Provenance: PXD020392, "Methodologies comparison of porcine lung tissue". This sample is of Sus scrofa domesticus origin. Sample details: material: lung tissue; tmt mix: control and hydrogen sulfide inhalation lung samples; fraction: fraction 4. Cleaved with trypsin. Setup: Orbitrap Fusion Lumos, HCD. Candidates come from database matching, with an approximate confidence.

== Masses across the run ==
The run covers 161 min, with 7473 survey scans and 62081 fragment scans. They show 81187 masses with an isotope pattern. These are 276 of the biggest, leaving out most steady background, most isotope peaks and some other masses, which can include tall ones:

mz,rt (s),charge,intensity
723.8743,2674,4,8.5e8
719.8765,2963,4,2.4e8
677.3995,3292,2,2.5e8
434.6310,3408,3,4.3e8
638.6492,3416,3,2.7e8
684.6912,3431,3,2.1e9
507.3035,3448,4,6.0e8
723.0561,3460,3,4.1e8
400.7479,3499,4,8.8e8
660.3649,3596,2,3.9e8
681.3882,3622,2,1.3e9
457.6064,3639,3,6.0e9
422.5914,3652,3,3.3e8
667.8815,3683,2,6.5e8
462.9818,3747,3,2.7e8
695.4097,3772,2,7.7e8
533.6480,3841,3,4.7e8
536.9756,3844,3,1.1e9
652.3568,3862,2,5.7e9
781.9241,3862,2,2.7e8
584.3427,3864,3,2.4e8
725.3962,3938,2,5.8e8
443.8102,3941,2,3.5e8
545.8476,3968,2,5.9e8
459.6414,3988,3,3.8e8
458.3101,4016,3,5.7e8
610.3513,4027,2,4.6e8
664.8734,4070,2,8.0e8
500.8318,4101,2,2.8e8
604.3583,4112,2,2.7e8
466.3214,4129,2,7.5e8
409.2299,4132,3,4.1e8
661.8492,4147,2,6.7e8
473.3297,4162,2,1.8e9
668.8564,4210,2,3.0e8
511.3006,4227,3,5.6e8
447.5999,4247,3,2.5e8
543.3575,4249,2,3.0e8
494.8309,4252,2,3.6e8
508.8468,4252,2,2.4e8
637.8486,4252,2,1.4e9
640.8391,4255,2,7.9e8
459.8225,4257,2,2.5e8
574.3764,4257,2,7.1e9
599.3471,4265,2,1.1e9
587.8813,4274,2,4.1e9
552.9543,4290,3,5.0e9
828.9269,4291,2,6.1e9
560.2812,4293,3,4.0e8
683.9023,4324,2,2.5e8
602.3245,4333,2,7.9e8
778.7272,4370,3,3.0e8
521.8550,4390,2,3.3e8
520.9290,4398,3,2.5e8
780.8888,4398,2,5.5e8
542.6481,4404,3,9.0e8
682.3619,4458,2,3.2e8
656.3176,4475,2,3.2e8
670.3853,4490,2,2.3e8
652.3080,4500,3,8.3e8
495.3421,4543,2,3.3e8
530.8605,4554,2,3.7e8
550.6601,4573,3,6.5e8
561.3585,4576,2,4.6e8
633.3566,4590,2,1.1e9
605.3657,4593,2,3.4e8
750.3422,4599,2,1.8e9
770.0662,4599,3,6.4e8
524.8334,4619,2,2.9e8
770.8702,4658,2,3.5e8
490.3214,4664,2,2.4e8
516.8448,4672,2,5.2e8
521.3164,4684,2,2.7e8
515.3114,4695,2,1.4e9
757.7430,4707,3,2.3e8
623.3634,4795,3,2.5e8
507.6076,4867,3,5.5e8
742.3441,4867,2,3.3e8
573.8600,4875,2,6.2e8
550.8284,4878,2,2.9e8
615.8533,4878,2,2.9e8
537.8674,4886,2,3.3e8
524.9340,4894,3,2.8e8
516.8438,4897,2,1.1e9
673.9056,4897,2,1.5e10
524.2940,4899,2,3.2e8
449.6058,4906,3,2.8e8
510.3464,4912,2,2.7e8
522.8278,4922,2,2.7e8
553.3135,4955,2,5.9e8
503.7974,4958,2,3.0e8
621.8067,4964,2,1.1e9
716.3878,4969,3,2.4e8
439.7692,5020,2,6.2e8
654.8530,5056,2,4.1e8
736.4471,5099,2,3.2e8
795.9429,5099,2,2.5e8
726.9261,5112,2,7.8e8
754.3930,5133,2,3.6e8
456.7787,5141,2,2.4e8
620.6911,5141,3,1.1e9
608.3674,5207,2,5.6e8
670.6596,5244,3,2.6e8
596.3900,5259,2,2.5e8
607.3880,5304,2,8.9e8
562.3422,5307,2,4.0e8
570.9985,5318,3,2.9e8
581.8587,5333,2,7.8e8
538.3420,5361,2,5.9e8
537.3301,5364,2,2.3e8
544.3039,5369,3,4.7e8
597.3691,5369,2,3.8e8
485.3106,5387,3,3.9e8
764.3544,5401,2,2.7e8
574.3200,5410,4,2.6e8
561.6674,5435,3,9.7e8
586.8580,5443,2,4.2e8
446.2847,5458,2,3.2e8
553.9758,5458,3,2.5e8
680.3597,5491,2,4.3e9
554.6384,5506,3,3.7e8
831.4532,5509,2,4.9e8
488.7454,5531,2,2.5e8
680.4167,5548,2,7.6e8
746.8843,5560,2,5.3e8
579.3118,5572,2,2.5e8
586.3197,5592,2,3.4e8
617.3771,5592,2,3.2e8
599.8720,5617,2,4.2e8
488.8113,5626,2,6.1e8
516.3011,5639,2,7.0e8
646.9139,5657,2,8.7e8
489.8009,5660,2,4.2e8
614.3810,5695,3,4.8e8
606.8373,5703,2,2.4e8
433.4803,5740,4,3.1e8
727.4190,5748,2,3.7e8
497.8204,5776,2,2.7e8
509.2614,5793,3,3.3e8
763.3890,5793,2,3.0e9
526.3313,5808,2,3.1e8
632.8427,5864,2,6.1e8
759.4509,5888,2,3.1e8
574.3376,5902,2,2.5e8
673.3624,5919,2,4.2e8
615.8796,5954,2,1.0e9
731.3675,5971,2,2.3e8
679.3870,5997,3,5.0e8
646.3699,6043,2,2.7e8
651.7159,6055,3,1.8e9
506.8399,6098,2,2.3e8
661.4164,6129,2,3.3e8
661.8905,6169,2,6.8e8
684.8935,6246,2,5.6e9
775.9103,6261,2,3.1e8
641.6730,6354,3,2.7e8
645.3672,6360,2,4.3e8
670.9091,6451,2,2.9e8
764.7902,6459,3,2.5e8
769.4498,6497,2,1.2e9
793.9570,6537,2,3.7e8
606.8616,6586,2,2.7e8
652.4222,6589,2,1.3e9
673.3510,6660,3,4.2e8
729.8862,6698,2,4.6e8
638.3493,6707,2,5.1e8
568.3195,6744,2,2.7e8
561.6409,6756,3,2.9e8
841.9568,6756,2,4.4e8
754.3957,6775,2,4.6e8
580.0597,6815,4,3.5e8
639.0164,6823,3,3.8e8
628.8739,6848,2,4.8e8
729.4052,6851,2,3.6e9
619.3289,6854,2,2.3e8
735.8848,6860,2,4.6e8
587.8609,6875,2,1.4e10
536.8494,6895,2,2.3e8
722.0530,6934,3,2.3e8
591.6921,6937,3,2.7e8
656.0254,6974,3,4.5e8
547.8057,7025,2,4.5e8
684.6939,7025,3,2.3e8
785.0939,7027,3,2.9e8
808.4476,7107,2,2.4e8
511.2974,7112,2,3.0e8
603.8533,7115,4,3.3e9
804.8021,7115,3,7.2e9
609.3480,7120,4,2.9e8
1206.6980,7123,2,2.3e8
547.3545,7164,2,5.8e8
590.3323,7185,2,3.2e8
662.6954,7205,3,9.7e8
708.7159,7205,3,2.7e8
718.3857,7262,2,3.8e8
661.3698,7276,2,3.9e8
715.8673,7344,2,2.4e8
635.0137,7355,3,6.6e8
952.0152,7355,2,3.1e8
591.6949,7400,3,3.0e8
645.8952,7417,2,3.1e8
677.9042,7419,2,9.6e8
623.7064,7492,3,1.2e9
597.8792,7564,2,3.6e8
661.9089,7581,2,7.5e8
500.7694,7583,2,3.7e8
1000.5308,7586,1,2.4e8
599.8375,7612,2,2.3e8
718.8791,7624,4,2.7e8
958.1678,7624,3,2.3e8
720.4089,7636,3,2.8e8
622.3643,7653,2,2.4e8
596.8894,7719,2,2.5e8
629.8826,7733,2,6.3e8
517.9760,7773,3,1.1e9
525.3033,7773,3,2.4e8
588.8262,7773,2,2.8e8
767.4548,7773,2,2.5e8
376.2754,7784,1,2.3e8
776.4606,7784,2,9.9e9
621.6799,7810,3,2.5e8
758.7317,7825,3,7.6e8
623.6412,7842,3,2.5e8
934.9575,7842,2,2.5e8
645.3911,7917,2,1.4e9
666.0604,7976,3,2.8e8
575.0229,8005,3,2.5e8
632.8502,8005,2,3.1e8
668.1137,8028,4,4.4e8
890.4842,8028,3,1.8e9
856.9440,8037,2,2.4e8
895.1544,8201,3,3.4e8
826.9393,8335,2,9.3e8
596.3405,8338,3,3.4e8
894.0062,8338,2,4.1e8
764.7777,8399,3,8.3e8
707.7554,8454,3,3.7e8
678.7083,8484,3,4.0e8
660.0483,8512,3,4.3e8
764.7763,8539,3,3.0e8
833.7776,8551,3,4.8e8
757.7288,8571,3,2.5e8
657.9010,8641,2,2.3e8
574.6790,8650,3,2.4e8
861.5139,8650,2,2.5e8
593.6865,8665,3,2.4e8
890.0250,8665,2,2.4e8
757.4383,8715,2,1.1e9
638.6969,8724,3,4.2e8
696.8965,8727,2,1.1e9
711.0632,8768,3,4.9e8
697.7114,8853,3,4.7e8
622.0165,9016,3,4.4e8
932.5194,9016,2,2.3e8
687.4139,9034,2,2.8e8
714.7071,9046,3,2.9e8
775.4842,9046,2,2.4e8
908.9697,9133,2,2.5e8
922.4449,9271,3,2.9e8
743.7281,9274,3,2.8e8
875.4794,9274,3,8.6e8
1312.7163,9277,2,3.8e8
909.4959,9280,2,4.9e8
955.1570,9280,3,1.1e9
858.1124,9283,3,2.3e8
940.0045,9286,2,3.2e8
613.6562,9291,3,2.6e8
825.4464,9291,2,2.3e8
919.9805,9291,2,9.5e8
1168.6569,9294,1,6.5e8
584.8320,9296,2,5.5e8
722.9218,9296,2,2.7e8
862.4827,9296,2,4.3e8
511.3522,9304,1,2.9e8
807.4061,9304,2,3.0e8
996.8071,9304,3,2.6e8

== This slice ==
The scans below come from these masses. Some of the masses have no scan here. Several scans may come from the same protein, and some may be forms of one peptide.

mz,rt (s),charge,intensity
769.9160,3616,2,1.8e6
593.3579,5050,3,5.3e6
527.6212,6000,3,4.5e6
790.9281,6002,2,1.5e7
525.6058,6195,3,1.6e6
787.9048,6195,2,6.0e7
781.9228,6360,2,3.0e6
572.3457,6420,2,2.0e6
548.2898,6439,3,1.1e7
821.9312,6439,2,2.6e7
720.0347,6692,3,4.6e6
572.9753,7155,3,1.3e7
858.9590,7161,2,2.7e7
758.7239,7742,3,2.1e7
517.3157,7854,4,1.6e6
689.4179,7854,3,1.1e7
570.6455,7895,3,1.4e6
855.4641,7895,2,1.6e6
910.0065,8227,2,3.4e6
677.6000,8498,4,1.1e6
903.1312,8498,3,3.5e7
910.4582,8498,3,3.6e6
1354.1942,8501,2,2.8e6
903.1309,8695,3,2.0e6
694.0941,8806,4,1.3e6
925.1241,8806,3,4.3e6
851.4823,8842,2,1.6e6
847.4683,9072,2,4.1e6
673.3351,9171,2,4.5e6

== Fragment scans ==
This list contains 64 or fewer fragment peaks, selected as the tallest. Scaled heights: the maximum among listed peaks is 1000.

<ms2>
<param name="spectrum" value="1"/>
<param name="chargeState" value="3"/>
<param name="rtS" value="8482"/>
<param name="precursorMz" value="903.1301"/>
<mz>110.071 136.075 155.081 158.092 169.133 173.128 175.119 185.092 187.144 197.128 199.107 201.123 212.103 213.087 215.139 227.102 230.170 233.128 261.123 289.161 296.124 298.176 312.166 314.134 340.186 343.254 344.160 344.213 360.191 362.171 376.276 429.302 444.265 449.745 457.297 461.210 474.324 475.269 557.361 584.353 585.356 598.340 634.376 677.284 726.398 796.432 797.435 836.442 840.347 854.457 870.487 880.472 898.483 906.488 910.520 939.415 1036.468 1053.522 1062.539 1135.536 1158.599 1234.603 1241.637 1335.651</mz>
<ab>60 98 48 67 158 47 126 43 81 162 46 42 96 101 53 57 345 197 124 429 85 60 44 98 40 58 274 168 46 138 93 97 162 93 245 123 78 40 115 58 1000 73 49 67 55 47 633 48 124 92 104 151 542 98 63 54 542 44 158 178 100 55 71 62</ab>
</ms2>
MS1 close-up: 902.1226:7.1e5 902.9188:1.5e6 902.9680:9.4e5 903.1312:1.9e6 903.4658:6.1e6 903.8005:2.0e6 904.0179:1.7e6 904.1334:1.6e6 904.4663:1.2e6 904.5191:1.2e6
Interpreted peaks: Imm-Y (136.075), y1-NH3 (158.092), int VP-CO (169.133), int TV-CO (173.128), y1 (175.119), int PD-CO (185.092), int TI-CO (187.144), int VP (197.128), int TP (199.107), int TV (201.123), int PD (213.087), int TI (215.139), tag ion (230.170), int PY-CO (233.128), int PY (261.123), y3 (289.161), int PDT-H2O (296.124), int PDT (314.134), int TPY-H2O (344.160), b1 (344.213), int PVY (360.191), int TPY (362.171), a2 (429.302), b2 (457.297), y5 (461.210), a3 (557.361), b3 (585.356), y7 (677.284), b5 (797.435), y8 (840.347), a6 (870.487), b6-H2O (880.472), b6 (898.483), y9 (939.415), y10 (1036.468), y11 (1135.536), b8 (1158.599), y12 (1234.603), b9-H2O (1241.637), y13 (1335.651)
Potential peptides:
1) [+229.1629]-NLQPDTPYTITVVPVYSEGDGGR (confident, 99%)
Source protein: Collagen alpha-1(XII) chain (COL12A1, A0A4X1UX90)

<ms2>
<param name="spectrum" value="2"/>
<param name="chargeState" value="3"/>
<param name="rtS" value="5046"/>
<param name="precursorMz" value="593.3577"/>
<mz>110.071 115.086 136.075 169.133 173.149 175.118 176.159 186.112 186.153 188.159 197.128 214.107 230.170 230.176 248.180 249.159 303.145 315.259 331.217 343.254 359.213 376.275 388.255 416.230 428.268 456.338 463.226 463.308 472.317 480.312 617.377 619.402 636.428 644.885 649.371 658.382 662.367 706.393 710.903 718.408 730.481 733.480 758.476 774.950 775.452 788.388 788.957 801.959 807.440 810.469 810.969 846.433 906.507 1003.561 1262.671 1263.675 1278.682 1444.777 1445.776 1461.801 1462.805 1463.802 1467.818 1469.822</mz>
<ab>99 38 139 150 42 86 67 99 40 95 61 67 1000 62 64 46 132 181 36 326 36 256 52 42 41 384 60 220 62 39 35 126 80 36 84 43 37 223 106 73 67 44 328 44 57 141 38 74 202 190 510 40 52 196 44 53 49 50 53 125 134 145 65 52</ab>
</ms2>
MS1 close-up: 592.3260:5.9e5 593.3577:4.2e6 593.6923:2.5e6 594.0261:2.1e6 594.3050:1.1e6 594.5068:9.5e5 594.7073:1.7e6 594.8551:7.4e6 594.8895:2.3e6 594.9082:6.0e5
Interpreted peaks: Imm-Y (136.075), tag ion (230.170), a1 (315.259), b1 (343.254), y1 (376.275), b4++ (388.255), b5-NH3++ (428.268), b2 (456.338), y2 (463.308), b3 (619.402), y4 (649.371), b10++ (658.382), y5 (706.393), y11++ (718.408), b4-NH3 (758.476), y6 (807.440), y7 (906.507), y8 (1003.561)
Potential peptides:
1) [+229.1629]-IIYRPVTGGESK[+229.1629] (confident, 99%)
Source protein: Collagen alpha-1(XII) chain (COL12A1, A0A4X1UX90)

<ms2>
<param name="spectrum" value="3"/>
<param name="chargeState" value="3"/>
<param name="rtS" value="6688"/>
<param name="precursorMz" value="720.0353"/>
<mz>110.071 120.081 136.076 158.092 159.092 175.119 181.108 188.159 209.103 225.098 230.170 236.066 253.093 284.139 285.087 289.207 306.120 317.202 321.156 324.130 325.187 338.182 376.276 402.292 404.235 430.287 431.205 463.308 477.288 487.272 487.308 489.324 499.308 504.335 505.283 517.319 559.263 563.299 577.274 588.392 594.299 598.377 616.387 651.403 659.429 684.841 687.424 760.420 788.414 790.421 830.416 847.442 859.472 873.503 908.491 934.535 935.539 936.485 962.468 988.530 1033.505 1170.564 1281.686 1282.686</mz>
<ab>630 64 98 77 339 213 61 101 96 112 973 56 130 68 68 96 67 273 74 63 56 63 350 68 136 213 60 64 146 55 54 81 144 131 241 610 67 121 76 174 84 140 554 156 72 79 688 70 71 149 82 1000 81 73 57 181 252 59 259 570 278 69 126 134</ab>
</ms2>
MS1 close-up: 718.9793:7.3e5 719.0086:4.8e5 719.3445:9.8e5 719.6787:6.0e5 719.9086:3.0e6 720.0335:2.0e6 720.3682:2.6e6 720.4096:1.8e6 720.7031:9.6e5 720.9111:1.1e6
Interpreted peaks: Imm-H (110.071), Imm-Y (136.076), y1-NH3 (158.092), Imm-W (159.092), y1 (175.119), int HA-CO (181.108), int HA (209.103), int DH-CO (225.098), tag ion (230.170), int DH (253.093), a1 (289.207), b1 (317.202), y2-NH3 (321.156), int DHA (324.130), int PVQ (325.187), y2 (338.182), a2 (402.292), b2 (430.287), a3 (489.324), b3-H2O (499.308), b3 (517.319), b8++ (563.299), y4-NH3 (577.274), a4 (588.392), y4 (594.299), b4-H2O (598.377), b4 (616.387), a5 (659.429), b11++ (684.841), b5 (687.424), y6 (790.421), y7-NH3 (830.416), y7 (847.442), b6 (873.503), y8 (962.468), b7 (988.530), y9 (1033.505), y10 (1170.564)
Potential peptides:
1) [+229.1629]-SLSVAWDHADGPVQQYR (confident, 99%)
Source protein: Collagen alpha-1(XII) chain (COL12A1, A0A4X1UX90)

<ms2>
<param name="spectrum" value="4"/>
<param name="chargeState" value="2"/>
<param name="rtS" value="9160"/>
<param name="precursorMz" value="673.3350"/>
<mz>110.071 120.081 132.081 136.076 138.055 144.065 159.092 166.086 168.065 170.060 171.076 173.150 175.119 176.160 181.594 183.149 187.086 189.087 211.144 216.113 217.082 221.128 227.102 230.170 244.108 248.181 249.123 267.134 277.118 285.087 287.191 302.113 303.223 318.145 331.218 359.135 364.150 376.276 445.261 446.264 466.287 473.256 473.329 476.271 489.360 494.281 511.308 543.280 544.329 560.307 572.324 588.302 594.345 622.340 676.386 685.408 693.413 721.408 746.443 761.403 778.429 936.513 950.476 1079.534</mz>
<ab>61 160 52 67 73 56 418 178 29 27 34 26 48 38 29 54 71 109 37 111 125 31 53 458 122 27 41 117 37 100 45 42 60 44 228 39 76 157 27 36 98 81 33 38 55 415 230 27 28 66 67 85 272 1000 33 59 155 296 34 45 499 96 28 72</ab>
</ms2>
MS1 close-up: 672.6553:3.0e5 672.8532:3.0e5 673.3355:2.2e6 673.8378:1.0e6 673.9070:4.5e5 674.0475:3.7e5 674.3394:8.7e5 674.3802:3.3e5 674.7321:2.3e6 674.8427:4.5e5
Interpreted peaks: Imm-F (120.081), Imm-Y (136.076), Imm-W (159.092), y1 (166.086), int DT-CO (189.087), int GW-CO (216.113), int DT (217.082), tag ion (230.170), int GW (244.108), y2-H2O (249.123), y2 (267.134), int WD (302.113), a1 (303.223), b1 (331.218), int GWD (359.135), y3-H2O (364.150), a2 (466.287), b2-H2O (476.271), b2 (494.281), a3 (594.345), b3 (622.340), a4 (693.413), b4 (721.408), b5-NH3 (761.403), b5 (778.429), b7 (1079.534)
Potential peptides:
1) [+229.1629]-TYQVGWDTF (confident, 99%)
Source protein: Collagen alpha-1(XII) chain (COL12A1, A0A4X1UX90)

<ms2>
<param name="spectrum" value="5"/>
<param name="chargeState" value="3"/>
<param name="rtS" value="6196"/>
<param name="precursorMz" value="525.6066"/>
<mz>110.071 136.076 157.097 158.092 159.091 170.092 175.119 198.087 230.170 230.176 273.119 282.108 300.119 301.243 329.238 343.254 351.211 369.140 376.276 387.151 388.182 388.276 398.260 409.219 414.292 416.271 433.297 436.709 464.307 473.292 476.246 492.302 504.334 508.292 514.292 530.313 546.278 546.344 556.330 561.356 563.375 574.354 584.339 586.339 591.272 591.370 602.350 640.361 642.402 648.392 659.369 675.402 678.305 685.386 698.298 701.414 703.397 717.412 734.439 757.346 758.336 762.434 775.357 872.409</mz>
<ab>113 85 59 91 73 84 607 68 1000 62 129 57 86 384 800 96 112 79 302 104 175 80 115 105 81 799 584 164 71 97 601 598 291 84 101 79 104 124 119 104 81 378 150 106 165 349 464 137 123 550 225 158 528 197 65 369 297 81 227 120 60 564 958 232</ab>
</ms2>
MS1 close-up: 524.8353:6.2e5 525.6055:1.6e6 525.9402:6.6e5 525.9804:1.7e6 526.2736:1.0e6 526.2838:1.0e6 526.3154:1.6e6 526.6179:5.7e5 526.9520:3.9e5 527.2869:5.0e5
Interpreted peaks: y1-NH3 (158.092), Imm-W (159.091), y1 (175.119), tag ion (230.170), y2-NH3 (273.119), int PSD-H2O (282.108), int PSD (300.119), a1 (301.243), b1 (329.238), int PSDS (387.151), y7++ (388.182), a2 (388.276), b2-H2O (398.260), b2 (416.271), y8++ (436.709), y4 (476.246), a3 (574.354), b3-H2O (584.339), y5 (591.272), b3 (602.350), a4 (675.402), y6 (678.305), b4-H2O (685.386), b4 (703.397), y7-H2O (757.346), y7-NH3 (758.336), y7 (775.357), y8 (872.409)
Potential peptides:
1) [+229.1629]-VSWTPPSDSVDR (confident, 99%)
Source protein: Collagen alpha-1(XII) chain (COL12A1, A0A4X1UX90)

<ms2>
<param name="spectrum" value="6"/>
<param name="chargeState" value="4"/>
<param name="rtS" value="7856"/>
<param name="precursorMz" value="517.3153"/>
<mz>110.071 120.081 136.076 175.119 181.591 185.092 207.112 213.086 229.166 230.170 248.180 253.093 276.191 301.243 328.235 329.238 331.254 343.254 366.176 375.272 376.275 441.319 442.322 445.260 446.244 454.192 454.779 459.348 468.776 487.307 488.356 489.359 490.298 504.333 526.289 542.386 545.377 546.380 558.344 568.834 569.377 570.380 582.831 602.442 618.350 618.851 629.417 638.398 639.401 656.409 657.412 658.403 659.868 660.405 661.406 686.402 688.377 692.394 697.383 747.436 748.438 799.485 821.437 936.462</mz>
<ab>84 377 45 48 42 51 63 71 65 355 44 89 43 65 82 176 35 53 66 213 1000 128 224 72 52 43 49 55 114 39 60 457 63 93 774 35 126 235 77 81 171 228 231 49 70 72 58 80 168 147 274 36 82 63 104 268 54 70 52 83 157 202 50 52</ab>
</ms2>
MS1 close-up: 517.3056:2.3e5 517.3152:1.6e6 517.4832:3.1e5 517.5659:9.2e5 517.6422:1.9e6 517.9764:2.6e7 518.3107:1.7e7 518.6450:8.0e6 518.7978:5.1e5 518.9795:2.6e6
Interpreted peaks: Imm-H (110.071), tag ion (230.170), int HD (253.093), int LHD (366.176), y1 (376.275), b2 (445.260), b6++ (468.776), y2 (489.359), b7++ (526.289), b3 (558.344), b8++ (582.831), y3 (602.442), b9++ (618.350), b9++ isotope (618.851), a4 (658.403), b10-H2O++ (659.868), b4 (686.402), b11-H2O++ (688.377), b11++ (697.383), b5 (799.485)
Potential peptides:
1) [+229.1629]-NTLQLHDLATGALLK[+229.1629] (confident, 99%)
Source protein: Prolyl endopeptidase (PREP, P23687)
Looks chimeric with: [+229.1629]-VLQSFSDGLK[+229.1629], 3+, precursor 517.98. Ions: b2 (442.322), y3 (546.380), b3 (570.380), b4 (657.412), y4 (661.406), y5 (748.438)

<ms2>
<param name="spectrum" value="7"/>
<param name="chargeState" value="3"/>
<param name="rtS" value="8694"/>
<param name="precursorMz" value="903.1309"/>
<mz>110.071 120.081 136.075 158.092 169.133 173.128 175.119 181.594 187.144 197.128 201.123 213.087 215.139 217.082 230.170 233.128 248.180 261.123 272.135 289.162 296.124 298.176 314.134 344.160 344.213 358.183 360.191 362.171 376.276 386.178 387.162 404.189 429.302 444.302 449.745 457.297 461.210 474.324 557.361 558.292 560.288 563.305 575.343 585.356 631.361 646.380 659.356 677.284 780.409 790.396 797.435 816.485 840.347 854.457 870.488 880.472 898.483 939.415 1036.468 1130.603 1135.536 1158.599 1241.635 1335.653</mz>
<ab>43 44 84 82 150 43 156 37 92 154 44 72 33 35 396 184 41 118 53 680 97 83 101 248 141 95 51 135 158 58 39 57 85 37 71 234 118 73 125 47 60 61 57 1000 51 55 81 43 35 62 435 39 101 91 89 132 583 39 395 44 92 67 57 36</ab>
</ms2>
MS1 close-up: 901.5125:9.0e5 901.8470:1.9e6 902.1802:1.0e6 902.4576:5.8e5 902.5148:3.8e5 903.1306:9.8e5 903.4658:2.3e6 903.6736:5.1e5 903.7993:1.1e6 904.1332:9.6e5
Same precursor as scan 1, but 4 min later. Shared peaks include that scan's y3, y5, y7, y8, y9, y10, y11 and y13.
Interpreted peaks: Imm-Y (136.075), y1-NH3 (158.092), int VP-CO (169.133), int TV-CO (173.128), y1 (175.119), int TI-CO (187.144), int VP (197.128), int TV (201.123), int PD (213.087), int TI (215.139), int DT (217.082), tag ion (230.170), int PY-CO (233.128), int PY (261.123), y3-NH3 (272.135), y3 (289.162), int PDT-H2O (296.124), int PDT (314.134), int TPY-H2O (344.160), b1 (344.213), int PVY (360.191), int TPY (362.171), y4-H2O (386.178), y4-NH3 (387.162), y4 (404.189), a2 (429.302), b2 (457.297), y5 (461.210), a3 (557.361), b3 (585.356), y7 (677.284), b5-NH3 (780.409), b5 (797.435), y8 (840.347), a6 (870.488), b6-H2O (880.472), b6 (898.483), y9 (939.415), y10 (1036.468), a8 (1130.603), y11 (1135.536), b8 (1158.599), b9-H2O (1241.635), y13 (1335.653)
Potential peptides:
1) [+229.1629]-NLQPDTPYTITVVPVYSEGDGGR (confident, 99%)
Source protein: Collagen alpha-1(XII) chain (COL12A1, A0A4X1UX90)

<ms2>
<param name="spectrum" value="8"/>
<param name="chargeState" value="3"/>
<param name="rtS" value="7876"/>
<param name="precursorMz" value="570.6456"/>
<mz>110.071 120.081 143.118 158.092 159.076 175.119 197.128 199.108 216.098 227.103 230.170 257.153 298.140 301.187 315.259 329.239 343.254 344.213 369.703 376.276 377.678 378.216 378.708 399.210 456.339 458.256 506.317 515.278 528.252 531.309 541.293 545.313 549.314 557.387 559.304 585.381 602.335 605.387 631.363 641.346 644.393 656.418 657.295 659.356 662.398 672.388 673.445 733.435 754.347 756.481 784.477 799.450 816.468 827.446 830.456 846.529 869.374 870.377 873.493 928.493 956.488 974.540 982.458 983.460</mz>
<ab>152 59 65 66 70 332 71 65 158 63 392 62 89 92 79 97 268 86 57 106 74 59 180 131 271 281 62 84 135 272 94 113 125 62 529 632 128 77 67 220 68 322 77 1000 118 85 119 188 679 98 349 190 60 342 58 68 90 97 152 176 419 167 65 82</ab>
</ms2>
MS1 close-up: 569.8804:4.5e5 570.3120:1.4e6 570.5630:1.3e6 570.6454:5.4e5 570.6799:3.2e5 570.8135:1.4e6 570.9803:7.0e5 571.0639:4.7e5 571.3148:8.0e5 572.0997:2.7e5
Interpreted peaks: Imm-F (120.081), y1-NH3 (158.092), y1 (175.119), tag ion (230.170), b2 (344.213), b3 (458.256), a4 (531.309), b4-H2O (541.293), y4 (549.314), b4 (559.304), a5 (644.393), y5 (662.398), b5 (672.388), y6 (733.435), y7-CH4SO (816.468), b7 (830.456), y8-CH4SO (873.493), y9-CH4SO (974.540)
Potential peptides:
1) [+229.1629]-GGNTLTGM[+15.9949]ALNFIR (confident, 99%)
Source protein: Collagen alpha-1(XII) chain (COL12A1, A0A4X1UX90)

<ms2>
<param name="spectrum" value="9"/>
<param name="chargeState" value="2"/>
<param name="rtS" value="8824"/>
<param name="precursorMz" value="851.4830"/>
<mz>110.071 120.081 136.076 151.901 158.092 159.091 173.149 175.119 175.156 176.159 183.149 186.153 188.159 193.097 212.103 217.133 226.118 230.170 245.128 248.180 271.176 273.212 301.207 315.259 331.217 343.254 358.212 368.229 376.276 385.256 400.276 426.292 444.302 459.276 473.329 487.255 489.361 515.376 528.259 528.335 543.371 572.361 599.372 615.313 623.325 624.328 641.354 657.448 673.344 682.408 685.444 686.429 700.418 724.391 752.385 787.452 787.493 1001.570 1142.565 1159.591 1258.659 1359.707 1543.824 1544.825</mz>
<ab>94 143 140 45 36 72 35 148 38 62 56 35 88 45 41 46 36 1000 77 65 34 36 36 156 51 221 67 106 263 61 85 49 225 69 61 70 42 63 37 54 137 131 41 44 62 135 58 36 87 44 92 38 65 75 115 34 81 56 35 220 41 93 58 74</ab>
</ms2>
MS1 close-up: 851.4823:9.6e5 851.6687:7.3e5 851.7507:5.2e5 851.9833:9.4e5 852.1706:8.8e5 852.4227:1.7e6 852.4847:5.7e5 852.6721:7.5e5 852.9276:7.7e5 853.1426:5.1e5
Interpreted peaks: Imm-F (120.081), y1-NH3 (158.092), y1 (175.119), tag ion (230.170), y2-NH3 (271.176), a1 (315.259), b1 (343.254), int PFL (358.212), y3-NH3 (368.229), y3 (385.256), b2-H2O (426.292), b2 (444.302), int PFLE (487.255), a3 (515.376), y4-NH3 (528.259), b3 (543.371), int PFLEQ (615.313), y5 (673.344), b5 (787.493), y9-NH3 (1142.565), y9 (1159.591), y10 (1258.659), y11 (1359.707)
Potential peptides:
1) [+229.1629]-ITVPFLEQC[+57.0215]PIR (confident, 99%)
Source protein: Prolyl endopeptidase (PREP, P23687)

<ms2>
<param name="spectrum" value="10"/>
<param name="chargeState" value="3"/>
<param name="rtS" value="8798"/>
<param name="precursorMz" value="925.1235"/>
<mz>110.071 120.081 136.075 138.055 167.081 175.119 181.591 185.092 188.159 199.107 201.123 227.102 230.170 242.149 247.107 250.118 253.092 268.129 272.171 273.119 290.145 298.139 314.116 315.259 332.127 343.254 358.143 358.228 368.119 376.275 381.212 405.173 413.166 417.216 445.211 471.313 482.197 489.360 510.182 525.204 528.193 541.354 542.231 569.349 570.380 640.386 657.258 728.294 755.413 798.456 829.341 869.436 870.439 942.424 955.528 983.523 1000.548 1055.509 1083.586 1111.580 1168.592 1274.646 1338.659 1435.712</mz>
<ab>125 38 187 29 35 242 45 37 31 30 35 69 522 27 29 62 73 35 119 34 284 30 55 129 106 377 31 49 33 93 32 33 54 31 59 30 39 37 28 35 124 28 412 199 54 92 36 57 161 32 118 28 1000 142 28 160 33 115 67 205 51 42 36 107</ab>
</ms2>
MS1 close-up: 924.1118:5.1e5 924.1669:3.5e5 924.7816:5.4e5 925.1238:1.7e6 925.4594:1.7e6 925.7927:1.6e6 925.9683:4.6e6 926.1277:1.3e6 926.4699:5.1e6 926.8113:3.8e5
Interpreted peaks: Imm-H (110.071), Imm-Y (136.075), int PS-H2O (167.081), y1 (175.119), int PS (185.092), int PE-CO (199.107), int PE (227.102), tag ion (230.170), int IQ (242.149), int DH (253.092), y2-NH3 (273.119), y2 (290.145), int PEA (298.139), int PSM[+15.9949]-H2O (314.116), a1 (315.259), int PSM[+15.9949] (332.127), b1 (343.254), int DHD (368.119), y3 (405.173), int PEAD (413.166), int PSM[+15.9949]L (445.211), y4-NH3 (525.204), int PEADD (528.193), a3 (541.354), y4 (542.231), b3 (569.349), b4 (640.386), y5 (657.258), y6 (728.294), b5 (755.413), y7 (829.341), b6 (870.439), y8 (942.424), a7 (955.528), b7 (983.523), y9 (1055.509), a8 (1083.586), b8 (1111.580), y10 (1168.592), b9 (1274.646), y12-CH4SO (1338.659), y13-CH4SO (1435.712)
Potential peptides:
1) [+229.1629]-LPEADDIQYPSM[+15.9949]LLLTADHDDR (confident, 99%)
Source protein: Prolyl endopeptidase (PREP, P23687)

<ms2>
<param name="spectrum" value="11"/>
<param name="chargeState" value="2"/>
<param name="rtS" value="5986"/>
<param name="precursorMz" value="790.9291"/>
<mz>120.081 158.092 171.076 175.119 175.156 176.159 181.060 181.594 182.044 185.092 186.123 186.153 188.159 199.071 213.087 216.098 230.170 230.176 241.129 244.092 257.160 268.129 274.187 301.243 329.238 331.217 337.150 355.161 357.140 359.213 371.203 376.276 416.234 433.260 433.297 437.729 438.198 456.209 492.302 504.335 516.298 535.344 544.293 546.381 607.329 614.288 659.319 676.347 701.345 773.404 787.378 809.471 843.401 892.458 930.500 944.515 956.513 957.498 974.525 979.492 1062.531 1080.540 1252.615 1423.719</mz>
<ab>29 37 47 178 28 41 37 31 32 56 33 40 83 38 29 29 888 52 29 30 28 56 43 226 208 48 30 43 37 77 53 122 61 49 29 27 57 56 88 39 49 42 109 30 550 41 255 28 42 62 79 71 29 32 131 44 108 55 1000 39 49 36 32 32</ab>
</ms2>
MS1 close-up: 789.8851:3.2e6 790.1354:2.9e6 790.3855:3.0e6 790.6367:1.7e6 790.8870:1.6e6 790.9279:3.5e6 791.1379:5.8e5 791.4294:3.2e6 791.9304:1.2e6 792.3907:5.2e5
Interpreted peaks: y1-NH3 (158.092), y1 (175.119), int PS (185.092), int DP (213.087), tag ion (230.170), y2-NH3 (257.160), y2 (274.187), a1 (301.243), b1 (329.238), y3-NH3 (371.203), b2 (492.302), b3 (607.329), b5-H2O (773.404), b6 (892.458), y9-H2O (956.513), y9-NH3 (957.498), y9 (974.525), b7 (979.492), b8-H2O (1062.531), b8 (1080.540), y11 (1252.615)
Potential peptides:
1) [+229.1629]-VYDPSTSTLNVR (confident, 99%)
Source protein: Collagen alpha-1(XII) chain (COL12A1, A0A4X1UX90)
Looks chimeric with: [+229.1629]-EGQDQSQDM[+15.9949]ELVETRPSGDGTFQK[+229.1629], 4+, precursor 789.89. Ions: y1 (376.276), b2 (416.234), y2 (504.335), b3 (544.293), b4 (659.319), b5 (787.378), y5 (809.471)

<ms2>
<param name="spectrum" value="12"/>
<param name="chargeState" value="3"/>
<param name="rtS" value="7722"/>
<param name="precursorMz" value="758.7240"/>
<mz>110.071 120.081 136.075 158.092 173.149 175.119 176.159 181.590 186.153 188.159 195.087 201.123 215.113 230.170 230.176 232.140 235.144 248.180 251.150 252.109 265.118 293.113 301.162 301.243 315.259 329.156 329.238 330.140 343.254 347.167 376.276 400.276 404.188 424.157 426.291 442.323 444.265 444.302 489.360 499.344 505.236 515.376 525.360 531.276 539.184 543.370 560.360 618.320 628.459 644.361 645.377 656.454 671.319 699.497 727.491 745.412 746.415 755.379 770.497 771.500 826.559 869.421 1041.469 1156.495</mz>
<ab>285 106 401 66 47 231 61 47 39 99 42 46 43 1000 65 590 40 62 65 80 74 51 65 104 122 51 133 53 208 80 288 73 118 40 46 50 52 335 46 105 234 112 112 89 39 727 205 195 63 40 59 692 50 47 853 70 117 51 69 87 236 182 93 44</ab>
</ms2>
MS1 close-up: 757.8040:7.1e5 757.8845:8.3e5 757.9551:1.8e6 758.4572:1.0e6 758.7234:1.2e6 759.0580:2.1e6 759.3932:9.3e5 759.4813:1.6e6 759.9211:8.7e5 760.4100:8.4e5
Interpreted peaks: Imm-H (110.071), Imm-Y (136.075), y1-NH3 (158.092), y1 (175.119), int GH (195.087), int TV (201.123), y2-NH3 (215.113), tag ion (230.170), y2 (232.140), int HL (251.150), int GGH (252.109), int YE-CO (265.118), int YE (293.113), a1 (315.259), y3-H2O (329.156), y3-NH3 (330.140), b1 (343.254), y3 (347.167), y4 (404.188), b2-H2O (426.291), b2 (444.302), y5 (505.236), a3 (515.376), b3-H2O (525.360), b3 (543.370), y6 (618.320), a4 (628.459), b4 (656.454), a5 (699.497), b5 (727.491), y7 (755.379), b6 (826.559), y9 (869.421), y11 (1041.469), y12 (1156.495)
Potential peptides:
1) [+229.1629]-ITVIAVYEDGDGGHLTGN[+0.9840]GR (confident, 99%)
Source protein: Collagen alpha-1(XII) chain (COL12A1, A0A4X1UX90)

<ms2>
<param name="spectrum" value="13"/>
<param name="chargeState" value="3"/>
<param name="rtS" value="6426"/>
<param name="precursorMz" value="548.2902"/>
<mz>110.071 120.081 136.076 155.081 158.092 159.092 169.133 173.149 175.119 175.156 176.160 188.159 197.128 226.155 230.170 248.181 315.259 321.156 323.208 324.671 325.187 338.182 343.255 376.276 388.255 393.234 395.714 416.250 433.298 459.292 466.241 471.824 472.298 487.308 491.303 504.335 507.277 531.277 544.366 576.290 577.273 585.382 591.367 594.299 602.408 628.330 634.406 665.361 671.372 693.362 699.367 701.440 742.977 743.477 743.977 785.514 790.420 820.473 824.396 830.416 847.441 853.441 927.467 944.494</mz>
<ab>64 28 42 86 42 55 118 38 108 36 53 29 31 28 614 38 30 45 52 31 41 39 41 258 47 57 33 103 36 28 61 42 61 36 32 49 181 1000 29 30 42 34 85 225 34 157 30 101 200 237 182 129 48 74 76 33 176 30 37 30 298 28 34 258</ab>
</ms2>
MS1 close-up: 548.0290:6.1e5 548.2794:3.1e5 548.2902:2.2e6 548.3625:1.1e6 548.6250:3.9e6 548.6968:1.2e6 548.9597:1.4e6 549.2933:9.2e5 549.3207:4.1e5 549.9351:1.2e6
Interpreted peaks: Imm-Y (136.076), int PG (155.081), y1-NH3 (158.092), Imm-W (159.092), int PV-CO (169.133), y1 (175.119), int PV (197.128), tag ion (230.170), y2-NH3 (321.156), int PVQ (325.187), y2 (338.182), a1 (388.255), y6++ (395.714), b1 (416.250), y3 (466.241), b2 (531.277), y4-H2O (576.290), y4-NH3 (577.273), y4 (594.299), b3 (628.330), a4 (671.372), y5 (693.362), b4 (699.367), y6 (790.420), y7-NH3 (830.416), y7 (847.441), b6 (853.441), y8-NH3 (927.467), y8 (944.494)
Potential peptides:
1) [+229.1629]-WDPAPGPVQQYR (confident, 99%)
Source protein: Collagen alpha-1(XII) chain (COL12A1, A0A4X1UX90)

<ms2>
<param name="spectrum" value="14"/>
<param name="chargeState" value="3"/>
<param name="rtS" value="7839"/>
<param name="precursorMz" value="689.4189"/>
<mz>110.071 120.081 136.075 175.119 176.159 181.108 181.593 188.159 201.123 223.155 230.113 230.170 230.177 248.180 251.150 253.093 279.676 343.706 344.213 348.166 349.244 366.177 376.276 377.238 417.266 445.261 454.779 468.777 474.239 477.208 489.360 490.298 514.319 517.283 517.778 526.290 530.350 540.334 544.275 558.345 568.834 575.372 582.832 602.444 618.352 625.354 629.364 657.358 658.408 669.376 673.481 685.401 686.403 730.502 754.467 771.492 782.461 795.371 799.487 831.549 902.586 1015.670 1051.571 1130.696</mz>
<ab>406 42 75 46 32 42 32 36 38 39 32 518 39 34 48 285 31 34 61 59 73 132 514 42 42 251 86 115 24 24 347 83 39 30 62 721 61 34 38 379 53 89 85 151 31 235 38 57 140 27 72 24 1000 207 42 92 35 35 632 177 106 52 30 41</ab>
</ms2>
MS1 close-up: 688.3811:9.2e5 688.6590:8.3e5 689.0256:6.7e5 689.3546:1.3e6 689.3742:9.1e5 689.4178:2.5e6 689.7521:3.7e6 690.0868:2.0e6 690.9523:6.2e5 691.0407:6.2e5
The same neutral mass as scan 6, at another charge and at about the same time. Shared peaks include scan 6's b5, b6++, b7++, b8++, b9++, y1, y2 and y3.
Interpreted peaks: Imm-H (110.071), int LH-CO (223.155), int ATG (230.113), tag ion (230.170), int LH (251.150), int HD (253.093), b1 (344.213), int LHD (366.177), y1 (376.276), a2 (417.266), b2 (445.261), b6++ (468.777), y2 (489.360), b7-H2O++ (517.283), b7-NH3++ (517.778), b7++ (526.290), a3 (530.350), b3-H2O (540.334), b3 (558.345), b8++ (582.832), y3 (602.444), b9++ (618.352), a4 (658.408), b4-NH3 (669.376), y4 (673.481), b4 (686.403), y5 (730.502), a5 (771.492), b5-NH3 (782.461), b5 (799.487), y6 (831.549), y7 (902.586), y8 (1015.670), b7 (1051.571), y9 (1130.696)
Potential peptides:
1) [+229.1629]-NTLQLHDLATGALLK[+229.1629] (confident, 99%)
Source protein: Prolyl endopeptidase (PREP, P23687)

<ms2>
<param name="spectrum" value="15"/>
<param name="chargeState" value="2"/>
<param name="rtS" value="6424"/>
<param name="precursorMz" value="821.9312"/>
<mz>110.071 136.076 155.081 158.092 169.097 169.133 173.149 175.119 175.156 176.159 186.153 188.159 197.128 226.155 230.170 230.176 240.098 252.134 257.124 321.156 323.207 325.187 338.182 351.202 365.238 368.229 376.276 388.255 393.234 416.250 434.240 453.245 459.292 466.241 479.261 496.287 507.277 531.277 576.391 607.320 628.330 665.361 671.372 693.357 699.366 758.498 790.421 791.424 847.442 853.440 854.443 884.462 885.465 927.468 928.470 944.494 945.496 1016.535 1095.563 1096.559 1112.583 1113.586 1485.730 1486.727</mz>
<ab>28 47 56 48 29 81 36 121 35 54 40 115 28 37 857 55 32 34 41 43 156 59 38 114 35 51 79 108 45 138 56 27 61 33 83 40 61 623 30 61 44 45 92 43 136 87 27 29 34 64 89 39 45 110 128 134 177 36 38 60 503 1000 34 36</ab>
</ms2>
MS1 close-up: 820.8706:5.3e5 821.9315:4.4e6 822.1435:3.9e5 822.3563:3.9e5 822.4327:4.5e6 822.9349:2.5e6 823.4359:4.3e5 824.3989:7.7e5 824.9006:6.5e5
The same neutral mass as scan 13, at another charge and at about the same time. Shared peaks include that scan's b4, b6, y1, y2, y3, y6, y7 and y8.
Interpreted peaks: Imm-Y (136.076), y1-NH3 (158.092), y1 (175.119), tag ion (230.170), int PGP (252.134), y2-NH3 (321.156), int PVQ (325.187), y2 (338.182), int PGPV (351.202), a1 (388.255), b1 (416.250), int PVQQ (453.245), y3 (466.241), int PGPVQ (479.261), b2 (531.277), int PGPVQQ (607.320), b3 (628.330), a4 (671.372), b4 (699.366), y6 (790.421), y7 (847.442), b6 (853.440), y8-NH3 (927.468), y8-NH3 isotope (928.470), y8 (944.494), y10-NH3 (1095.563), y10 (1112.583)
Potential peptides:
1) [+229.1629]-WDPAPGPVQQYR (confident, 99%)
Source protein: Collagen alpha-1(XII) chain (COL12A1, A0A4X1UX90)

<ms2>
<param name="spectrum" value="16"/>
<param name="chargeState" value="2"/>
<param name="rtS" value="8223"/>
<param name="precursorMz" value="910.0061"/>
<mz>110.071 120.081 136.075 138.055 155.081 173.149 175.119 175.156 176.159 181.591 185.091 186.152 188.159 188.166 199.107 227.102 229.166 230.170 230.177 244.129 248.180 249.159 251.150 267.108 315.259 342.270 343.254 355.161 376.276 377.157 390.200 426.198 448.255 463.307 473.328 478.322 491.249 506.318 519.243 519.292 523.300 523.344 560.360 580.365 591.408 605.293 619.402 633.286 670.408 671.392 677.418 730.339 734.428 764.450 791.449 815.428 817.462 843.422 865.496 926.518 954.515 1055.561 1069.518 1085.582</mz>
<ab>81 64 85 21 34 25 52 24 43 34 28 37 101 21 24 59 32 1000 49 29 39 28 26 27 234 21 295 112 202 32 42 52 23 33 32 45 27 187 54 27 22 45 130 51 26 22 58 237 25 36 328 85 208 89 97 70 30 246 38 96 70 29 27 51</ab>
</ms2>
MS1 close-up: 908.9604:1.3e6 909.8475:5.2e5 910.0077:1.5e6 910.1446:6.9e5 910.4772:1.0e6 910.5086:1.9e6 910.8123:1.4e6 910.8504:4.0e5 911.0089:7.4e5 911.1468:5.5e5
Interpreted peaks: Imm-F (120.081), Imm-Y (136.075), int PG (155.081), int SP (185.091), tag ion (230.170), a1 (315.259), b1 (343.254), y1 (376.276), a2 (478.322), b2 (506.318), y2 (523.344), y3 (580.365), a3 (591.408), b3 (619.402), y4 (677.418), b4 (734.428), y5 (764.450), b5 (791.449), y6 (865.496), a6 (926.518), b6 (954.515), b7 (1055.561), y8 (1085.582)
Potential peptides:
1) [+229.1629]-IYLDGYTSPGFK[+229.1629] (confident, 99%)
Source protein: Collagen alpha-1(XII) chain (COL12A1, A0A4X1UX90)

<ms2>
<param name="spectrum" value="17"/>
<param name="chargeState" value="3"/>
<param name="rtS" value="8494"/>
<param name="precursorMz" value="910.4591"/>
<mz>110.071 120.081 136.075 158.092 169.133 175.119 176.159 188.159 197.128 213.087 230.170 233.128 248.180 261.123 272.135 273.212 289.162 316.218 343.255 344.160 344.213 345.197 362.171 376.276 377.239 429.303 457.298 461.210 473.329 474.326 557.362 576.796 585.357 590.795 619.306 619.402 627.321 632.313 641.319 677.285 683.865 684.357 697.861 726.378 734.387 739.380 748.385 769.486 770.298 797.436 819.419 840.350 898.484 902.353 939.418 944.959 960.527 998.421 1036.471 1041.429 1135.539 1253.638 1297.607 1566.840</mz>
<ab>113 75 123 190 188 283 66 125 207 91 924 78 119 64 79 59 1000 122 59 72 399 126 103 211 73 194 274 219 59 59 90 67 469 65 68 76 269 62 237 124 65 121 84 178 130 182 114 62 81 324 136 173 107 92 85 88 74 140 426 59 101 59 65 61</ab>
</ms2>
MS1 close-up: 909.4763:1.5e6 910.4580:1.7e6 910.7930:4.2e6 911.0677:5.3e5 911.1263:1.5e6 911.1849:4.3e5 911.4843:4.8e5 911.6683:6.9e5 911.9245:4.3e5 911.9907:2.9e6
Relative to scan 7, the neutral mass is about 21.98 Da heavier. Recurring here: scan 7's y1, y3, y5, y7, y8, y9, y10 and y11. Moved by the same mass: scan 7's b5 to 819.419.
Interpreted peaks: Imm-Y (136.075), y1-NH3 (158.092), int VP-CO (169.133), y1 (175.119), int VP (197.128), tag ion (230.170), int PY-CO (233.128), int PY (261.123), y3-NH3 (272.135), y3 (289.162), a1 (316.218), int TPY-H2O (344.160), b1 (344.213), int TPY (362.171), a2 (429.303), b2 (457.298), y5 (461.210), a3 (557.362), b3 (585.357), y7 (677.285), b5 (819.419), y8 (840.350), y9 (939.418), y10 (1036.471), y11 (1135.539)
Potential peptides:
1) [+229.1629]-NLQPDTPYTITVVPVYSEGDGGR with a sodium ion in place of a proton (+21.982 Da); the site is not settled (fairly confident, 90%)
Source protein: Collagen alpha-1(XII) chain (COL12A1, A0A4X1UX90)

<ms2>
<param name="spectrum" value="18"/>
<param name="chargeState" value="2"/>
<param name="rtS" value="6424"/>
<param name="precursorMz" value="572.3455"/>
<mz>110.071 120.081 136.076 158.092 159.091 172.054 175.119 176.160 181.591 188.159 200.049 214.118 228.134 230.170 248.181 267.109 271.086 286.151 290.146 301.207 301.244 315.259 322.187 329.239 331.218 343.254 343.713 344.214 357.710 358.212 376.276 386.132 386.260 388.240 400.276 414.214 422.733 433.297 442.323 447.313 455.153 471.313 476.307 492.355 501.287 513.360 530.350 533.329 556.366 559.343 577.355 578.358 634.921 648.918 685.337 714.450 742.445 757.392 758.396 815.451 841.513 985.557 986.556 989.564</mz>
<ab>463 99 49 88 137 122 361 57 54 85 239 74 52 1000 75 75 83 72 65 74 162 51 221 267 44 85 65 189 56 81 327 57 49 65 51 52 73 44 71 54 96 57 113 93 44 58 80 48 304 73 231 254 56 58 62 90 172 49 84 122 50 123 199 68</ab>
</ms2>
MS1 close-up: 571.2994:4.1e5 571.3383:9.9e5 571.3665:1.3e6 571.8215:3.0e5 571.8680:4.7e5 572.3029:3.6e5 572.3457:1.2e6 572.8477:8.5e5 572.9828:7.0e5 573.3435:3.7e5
Interpreted peaks: y1-NH3 (158.092), Imm-W (159.091), y1 (175.119), tag ion (230.170), y2-NH3 (286.151), a1 (301.244), b1 (329.239), int INW (414.214), b2 (442.323), b3 (556.366), y5-NH3 (685.337), a4 (714.450), b4 (742.445), y6 (815.451), b5 (841.513)
Potential peptides:
1) [+229.1629]-VINWVQR (confident, 99%)
Source protein: Influenza virus NS1A binding protein (IVNS1ABP, A0A8D1JI53)

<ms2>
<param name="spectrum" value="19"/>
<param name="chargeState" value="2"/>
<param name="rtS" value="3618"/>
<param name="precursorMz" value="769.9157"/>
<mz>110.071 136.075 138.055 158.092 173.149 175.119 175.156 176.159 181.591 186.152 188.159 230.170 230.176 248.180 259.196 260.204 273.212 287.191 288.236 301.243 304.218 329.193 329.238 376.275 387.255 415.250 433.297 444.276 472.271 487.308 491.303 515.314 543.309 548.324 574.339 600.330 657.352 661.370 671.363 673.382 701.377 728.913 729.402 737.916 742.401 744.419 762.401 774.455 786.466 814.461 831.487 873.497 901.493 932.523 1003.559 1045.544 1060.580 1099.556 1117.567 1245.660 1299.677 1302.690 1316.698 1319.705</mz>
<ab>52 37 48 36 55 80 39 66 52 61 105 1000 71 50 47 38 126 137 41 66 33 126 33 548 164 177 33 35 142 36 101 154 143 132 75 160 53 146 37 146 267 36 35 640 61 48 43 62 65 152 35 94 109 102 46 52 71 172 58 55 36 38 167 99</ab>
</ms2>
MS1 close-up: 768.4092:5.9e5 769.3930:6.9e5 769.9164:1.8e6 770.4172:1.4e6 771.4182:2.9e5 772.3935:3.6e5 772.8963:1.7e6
Interpreted peaks: nothing assigned
Potential peptides: unknown

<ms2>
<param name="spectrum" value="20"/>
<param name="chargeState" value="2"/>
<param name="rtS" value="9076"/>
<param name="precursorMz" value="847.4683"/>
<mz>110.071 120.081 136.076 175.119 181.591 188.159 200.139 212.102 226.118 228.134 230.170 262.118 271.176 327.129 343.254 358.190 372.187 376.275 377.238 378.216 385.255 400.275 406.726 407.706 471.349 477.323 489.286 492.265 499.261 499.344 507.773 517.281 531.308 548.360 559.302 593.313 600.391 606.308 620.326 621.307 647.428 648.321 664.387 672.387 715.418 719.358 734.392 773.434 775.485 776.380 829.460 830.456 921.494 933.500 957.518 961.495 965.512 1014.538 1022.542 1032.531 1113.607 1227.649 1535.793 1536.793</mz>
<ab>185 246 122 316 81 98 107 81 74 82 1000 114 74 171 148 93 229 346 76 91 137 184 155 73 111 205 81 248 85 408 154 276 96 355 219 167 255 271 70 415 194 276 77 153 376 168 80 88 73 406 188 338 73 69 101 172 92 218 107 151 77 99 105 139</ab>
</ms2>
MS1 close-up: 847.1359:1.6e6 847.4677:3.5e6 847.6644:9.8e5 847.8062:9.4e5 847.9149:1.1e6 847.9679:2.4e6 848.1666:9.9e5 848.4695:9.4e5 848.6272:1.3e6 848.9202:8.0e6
Relative to scan 8, the neutral mass is about 15.99 Da lighter. Recurring here: scan 8's b4, b5, b7 and y1.
Interpreted peaks: Imm-F (120.081), y1 (175.119), tag ion (230.170), y2-NH3 (271.176), a4 (531.308), b4 (559.302), b5 (672.387), b6 (773.434), b7 (830.456), y8 (921.494), a8 (933.500), b8 (961.495), y9 (1022.542), b9 (1032.531)
Potential peptides:
1) [+229.1629]-GGNTLTGMALNFIR (confident, 99%)
Source protein: Collagen alpha-1(XII) chain (COL12A1, A0A4X1UX90)

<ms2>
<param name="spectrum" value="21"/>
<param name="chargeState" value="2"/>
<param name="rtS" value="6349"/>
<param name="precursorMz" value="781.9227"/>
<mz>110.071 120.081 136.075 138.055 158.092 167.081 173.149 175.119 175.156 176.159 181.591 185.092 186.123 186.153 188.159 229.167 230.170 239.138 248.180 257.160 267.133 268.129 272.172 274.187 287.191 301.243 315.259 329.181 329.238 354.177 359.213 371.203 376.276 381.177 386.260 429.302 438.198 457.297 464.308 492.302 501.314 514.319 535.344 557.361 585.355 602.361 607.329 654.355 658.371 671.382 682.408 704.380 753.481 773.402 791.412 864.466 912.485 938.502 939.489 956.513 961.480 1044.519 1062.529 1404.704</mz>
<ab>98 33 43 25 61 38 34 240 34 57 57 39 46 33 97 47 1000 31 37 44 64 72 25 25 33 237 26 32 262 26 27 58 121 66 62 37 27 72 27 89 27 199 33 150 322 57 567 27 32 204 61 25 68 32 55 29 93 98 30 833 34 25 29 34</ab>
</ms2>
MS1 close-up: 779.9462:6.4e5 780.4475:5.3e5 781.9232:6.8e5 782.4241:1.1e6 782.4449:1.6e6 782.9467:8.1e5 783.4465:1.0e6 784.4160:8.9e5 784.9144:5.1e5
Relative to scan 11, the neutral mass is about 18.01 Da lighter. The peaks in common include that scan's b1, b2, b3, y1 and y2. Shifted by that mass: scan 11's b7 to 961.480, b8 to 1062.529, y9 to 956.513.
Interpreted peaks: Imm-Y (136.075), y1-NH3 (158.092), int PS-H2O (167.081), y1 (175.119), int PS (185.092), tag ion (230.170), y2-NH3 (257.160), y2 (274.187), a1 (301.243), int TLN (329.181), b1 (329.238), y3-NH3 (371.203), a2 (464.308), b2 (492.302), y4 (501.314), y5 (602.361), b3 (607.329), y6-NH3 (654.355), y6 (671.382), b4 (704.380), parent-NH3++ (773.402), b5 (791.412), y9-H2O (938.502), y9-NH3 (939.489), y9 (956.513), b7 (961.480), b8-H2O (1044.519), b8 (1062.529)
Potential peptides:
1) [+229.1629]-VYDPSTS[-18.0106]TLNVR (fairly confident, 85%)
Source protein: Collagen alpha-1(XII) chain (COL12A1, A0A4X1UX90)

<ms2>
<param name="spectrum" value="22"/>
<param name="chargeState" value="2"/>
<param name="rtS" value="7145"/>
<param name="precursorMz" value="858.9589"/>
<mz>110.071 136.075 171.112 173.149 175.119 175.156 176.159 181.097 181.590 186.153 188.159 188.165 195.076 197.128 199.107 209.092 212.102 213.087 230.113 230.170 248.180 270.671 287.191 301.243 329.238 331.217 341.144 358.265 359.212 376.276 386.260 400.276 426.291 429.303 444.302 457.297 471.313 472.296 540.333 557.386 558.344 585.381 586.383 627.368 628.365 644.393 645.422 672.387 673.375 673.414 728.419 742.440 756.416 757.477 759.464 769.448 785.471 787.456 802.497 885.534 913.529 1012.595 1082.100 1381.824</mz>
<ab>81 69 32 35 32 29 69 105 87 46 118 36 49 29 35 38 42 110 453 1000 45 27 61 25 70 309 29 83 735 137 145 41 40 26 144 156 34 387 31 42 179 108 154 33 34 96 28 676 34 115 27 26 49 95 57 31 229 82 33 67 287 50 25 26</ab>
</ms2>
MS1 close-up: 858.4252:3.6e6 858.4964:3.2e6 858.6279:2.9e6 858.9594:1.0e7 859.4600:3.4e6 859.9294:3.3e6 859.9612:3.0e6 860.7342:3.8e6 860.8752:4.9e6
Interpreted peaks: Imm-Y (136.075), y2-H2O (212.102), y2-NH3 (213.087), y2 (230.113), tag ion (230.170), b1 (287.191), a2 (358.265), b2 (386.260), a3 (429.303), b3 (457.297), b4-H2O (540.333), b4 (558.344), a5 (644.393), b5 (672.387), a6 (757.477), b6 (785.471), a7 (885.534), b7 (913.529), b8 (1012.595)
Potential peptides:
1) [+229.1629]-GVATNIQVYNPTPN (confident, 99%)
Source protein: Collagen alpha-1(XII) chain (COL12A1, A0A4X1UX90)

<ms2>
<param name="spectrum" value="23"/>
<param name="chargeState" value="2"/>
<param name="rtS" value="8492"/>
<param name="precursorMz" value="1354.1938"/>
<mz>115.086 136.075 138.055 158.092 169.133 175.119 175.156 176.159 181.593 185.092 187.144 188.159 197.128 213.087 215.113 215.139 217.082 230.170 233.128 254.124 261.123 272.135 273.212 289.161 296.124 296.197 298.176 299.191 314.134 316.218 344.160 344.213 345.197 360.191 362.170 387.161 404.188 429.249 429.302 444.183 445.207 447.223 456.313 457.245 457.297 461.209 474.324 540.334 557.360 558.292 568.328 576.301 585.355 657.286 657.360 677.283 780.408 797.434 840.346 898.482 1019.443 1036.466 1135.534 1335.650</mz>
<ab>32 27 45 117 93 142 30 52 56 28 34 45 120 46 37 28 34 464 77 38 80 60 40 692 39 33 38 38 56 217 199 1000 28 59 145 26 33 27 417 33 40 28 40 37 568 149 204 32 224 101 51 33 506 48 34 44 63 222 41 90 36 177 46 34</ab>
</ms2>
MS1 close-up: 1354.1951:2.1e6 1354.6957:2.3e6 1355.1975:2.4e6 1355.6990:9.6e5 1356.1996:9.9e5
The same neutral mass as scan 7, in a different charge state, but 3 min earlier. The peaks in common include that scan's y3, y4, y5, y7, y8, y10, y11 and y13.
Interpreted peaks: Imm-Y (136.075), y1-NH3 (158.092), int VP-CO (169.133), y1 (175.119), int PD-CO (185.092), int TI-CO (187.144), int VP (197.128), int PD (213.087), y2-NH3 (215.113), int TI (215.139), int DT (217.082), tag ion (230.170), int PY-CO (233.128), int PY (261.123), y3-NH3 (272.135), y3 (289.161), int PDT-H2O (296.124), int VVP (296.197), int PDT (314.134), a1 (316.218), int TPY-H2O (344.160), b1 (344.213), int PVY (360.191), int TPY (362.170), y4-NH3 (387.161), y4 (404.188), a2 (429.302), y5-NH3 (444.183), int PVYS (447.223), b2 (457.297), y5 (461.209), a3 (557.360), b3-NH3 (568.328), int PYTIT (576.301), b3 (585.355), y7 (677.283), b5-NH3 (780.408), b5 (797.434), y8 (840.346), b6 (898.482), y10-NH3 (1019.443), y10 (1036.466), y11 (1135.534), y13 (1335.650)
Potential peptides:
1) [+229.1629]-NLQPDTPYTITVVPVYSEGDGGR (confident, 99%)
Source protein: Collagen alpha-1(XII) chain (COL12A1, A0A4X1UX90)

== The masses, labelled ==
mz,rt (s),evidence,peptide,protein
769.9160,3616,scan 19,unknown,-
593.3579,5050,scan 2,[+229.1629]-IIYRPVTGGESK[+229.1629],COL12A1
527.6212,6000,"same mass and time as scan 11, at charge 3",[+229.1629]-VYDPSTSTLNVR,COL12A1
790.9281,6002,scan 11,[+229.1629]-VYDPSTSTLNVR,COL12A1
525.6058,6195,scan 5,[+229.1629]-VSWTPPSDSVDR,COL12A1
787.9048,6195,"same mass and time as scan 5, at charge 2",[+229.1629]-VSWTPPSDSVDR,COL12A1
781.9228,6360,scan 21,[+229.1629]-VYDPSTS[-18.0106]TLNVR,COL12A1
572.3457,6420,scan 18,[+229.1629]-VINWVQR,IVNS1ABP
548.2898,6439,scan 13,[+229.1629]-WDPAPGPVQQYR,COL12A1
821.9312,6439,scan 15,[+229.1629]-WDPAPGPVQQYR,COL12A1
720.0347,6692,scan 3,[+229.1629]-SLSVAWDHADGPVQQYR,COL12A1
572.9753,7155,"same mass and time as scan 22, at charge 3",[+229.1629]-GVATNIQVYNPTPN,COL12A1
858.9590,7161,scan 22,[+229.1629]-GVATNIQVYNPTPN,COL12A1
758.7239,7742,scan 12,[+229.1629]-ITVIAVYEDGDGGHLTGN[+0.9840]GR,COL12A1
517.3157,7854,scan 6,[+229.1629]-NTLQLHDLATGALLK[+229.1629],PREP
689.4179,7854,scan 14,[+229.1629]-NTLQLHDLATGALLK[+229.1629],PREP
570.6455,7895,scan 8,[+229.1629]-GGNTLTGM[+15.9949]ALNFIR,COL12A1
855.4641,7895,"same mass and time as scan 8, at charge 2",[+229.1629]-GGNTLTGM[+15.9949]ALNFIR,COL12A1
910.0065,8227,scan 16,[+229.1629]-IYLDGYTSPGFK[+229.1629],COL12A1
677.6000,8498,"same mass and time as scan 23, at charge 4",[+229.1629]-NLQPDTPYTITVVPVYSEGDGGR,COL12A1
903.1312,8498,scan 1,[+229.1629]-NLQPDTPYTITVVPVYSEGDGGR,COL12A1
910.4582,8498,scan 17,"[+229.1629]-NLQPDTPYTITVVPVYSEGDGGR and a sodium ion in place of a proton (+21.982 Da), position not fixed by the fragments",COL12A1
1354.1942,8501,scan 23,[+229.1629]-NLQPDTPYTITVVPVYSEGDGGR,COL12A1
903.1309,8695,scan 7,[+229.1629]-NLQPDTPYTITVVPVYSEGDGGR,COL12A1
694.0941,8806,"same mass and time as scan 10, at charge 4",[+229.1629]-LPEADDIQYPSM[+15.9949]LLLTADHDDR,PREP
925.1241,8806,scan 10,[+229.1629]-LPEADDIQYPSM[+15.9949]LLLTADHDDR,PREP
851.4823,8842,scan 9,[+229.1629]-ITVPFLEQC[+57.0215]PIR,PREP
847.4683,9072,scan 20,[+229.1629]-GGNTLTGMALNFIR,COL12A1
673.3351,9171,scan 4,[+229.1629]-TYQVGWDTF,COL12A1

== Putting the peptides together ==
- Scans 1, 2, 3, 4, 5, 7, 8, 11, 12, 13, 15, 16, 17, 20, 21, 22 and 23: 11 peptides of Collagen alpha-1(XII) chain (COL12A1, A0A4X1UX90). These scans cover residues 756-767, 1274-1287, 1404-1415, 1855-1866, 1904-1926, 1937-1950, 1956-1967, 2042-2058, 2095-2114, 2214-2222 and 2513-2524 of its 3120 residues.
- Scans 6, 9, 10 and 14: 3 peptides of Prolyl endopeptidase (PREP, P23687). These scans cover residues 49-60, 359-373 and 622-643 of its 710 residues.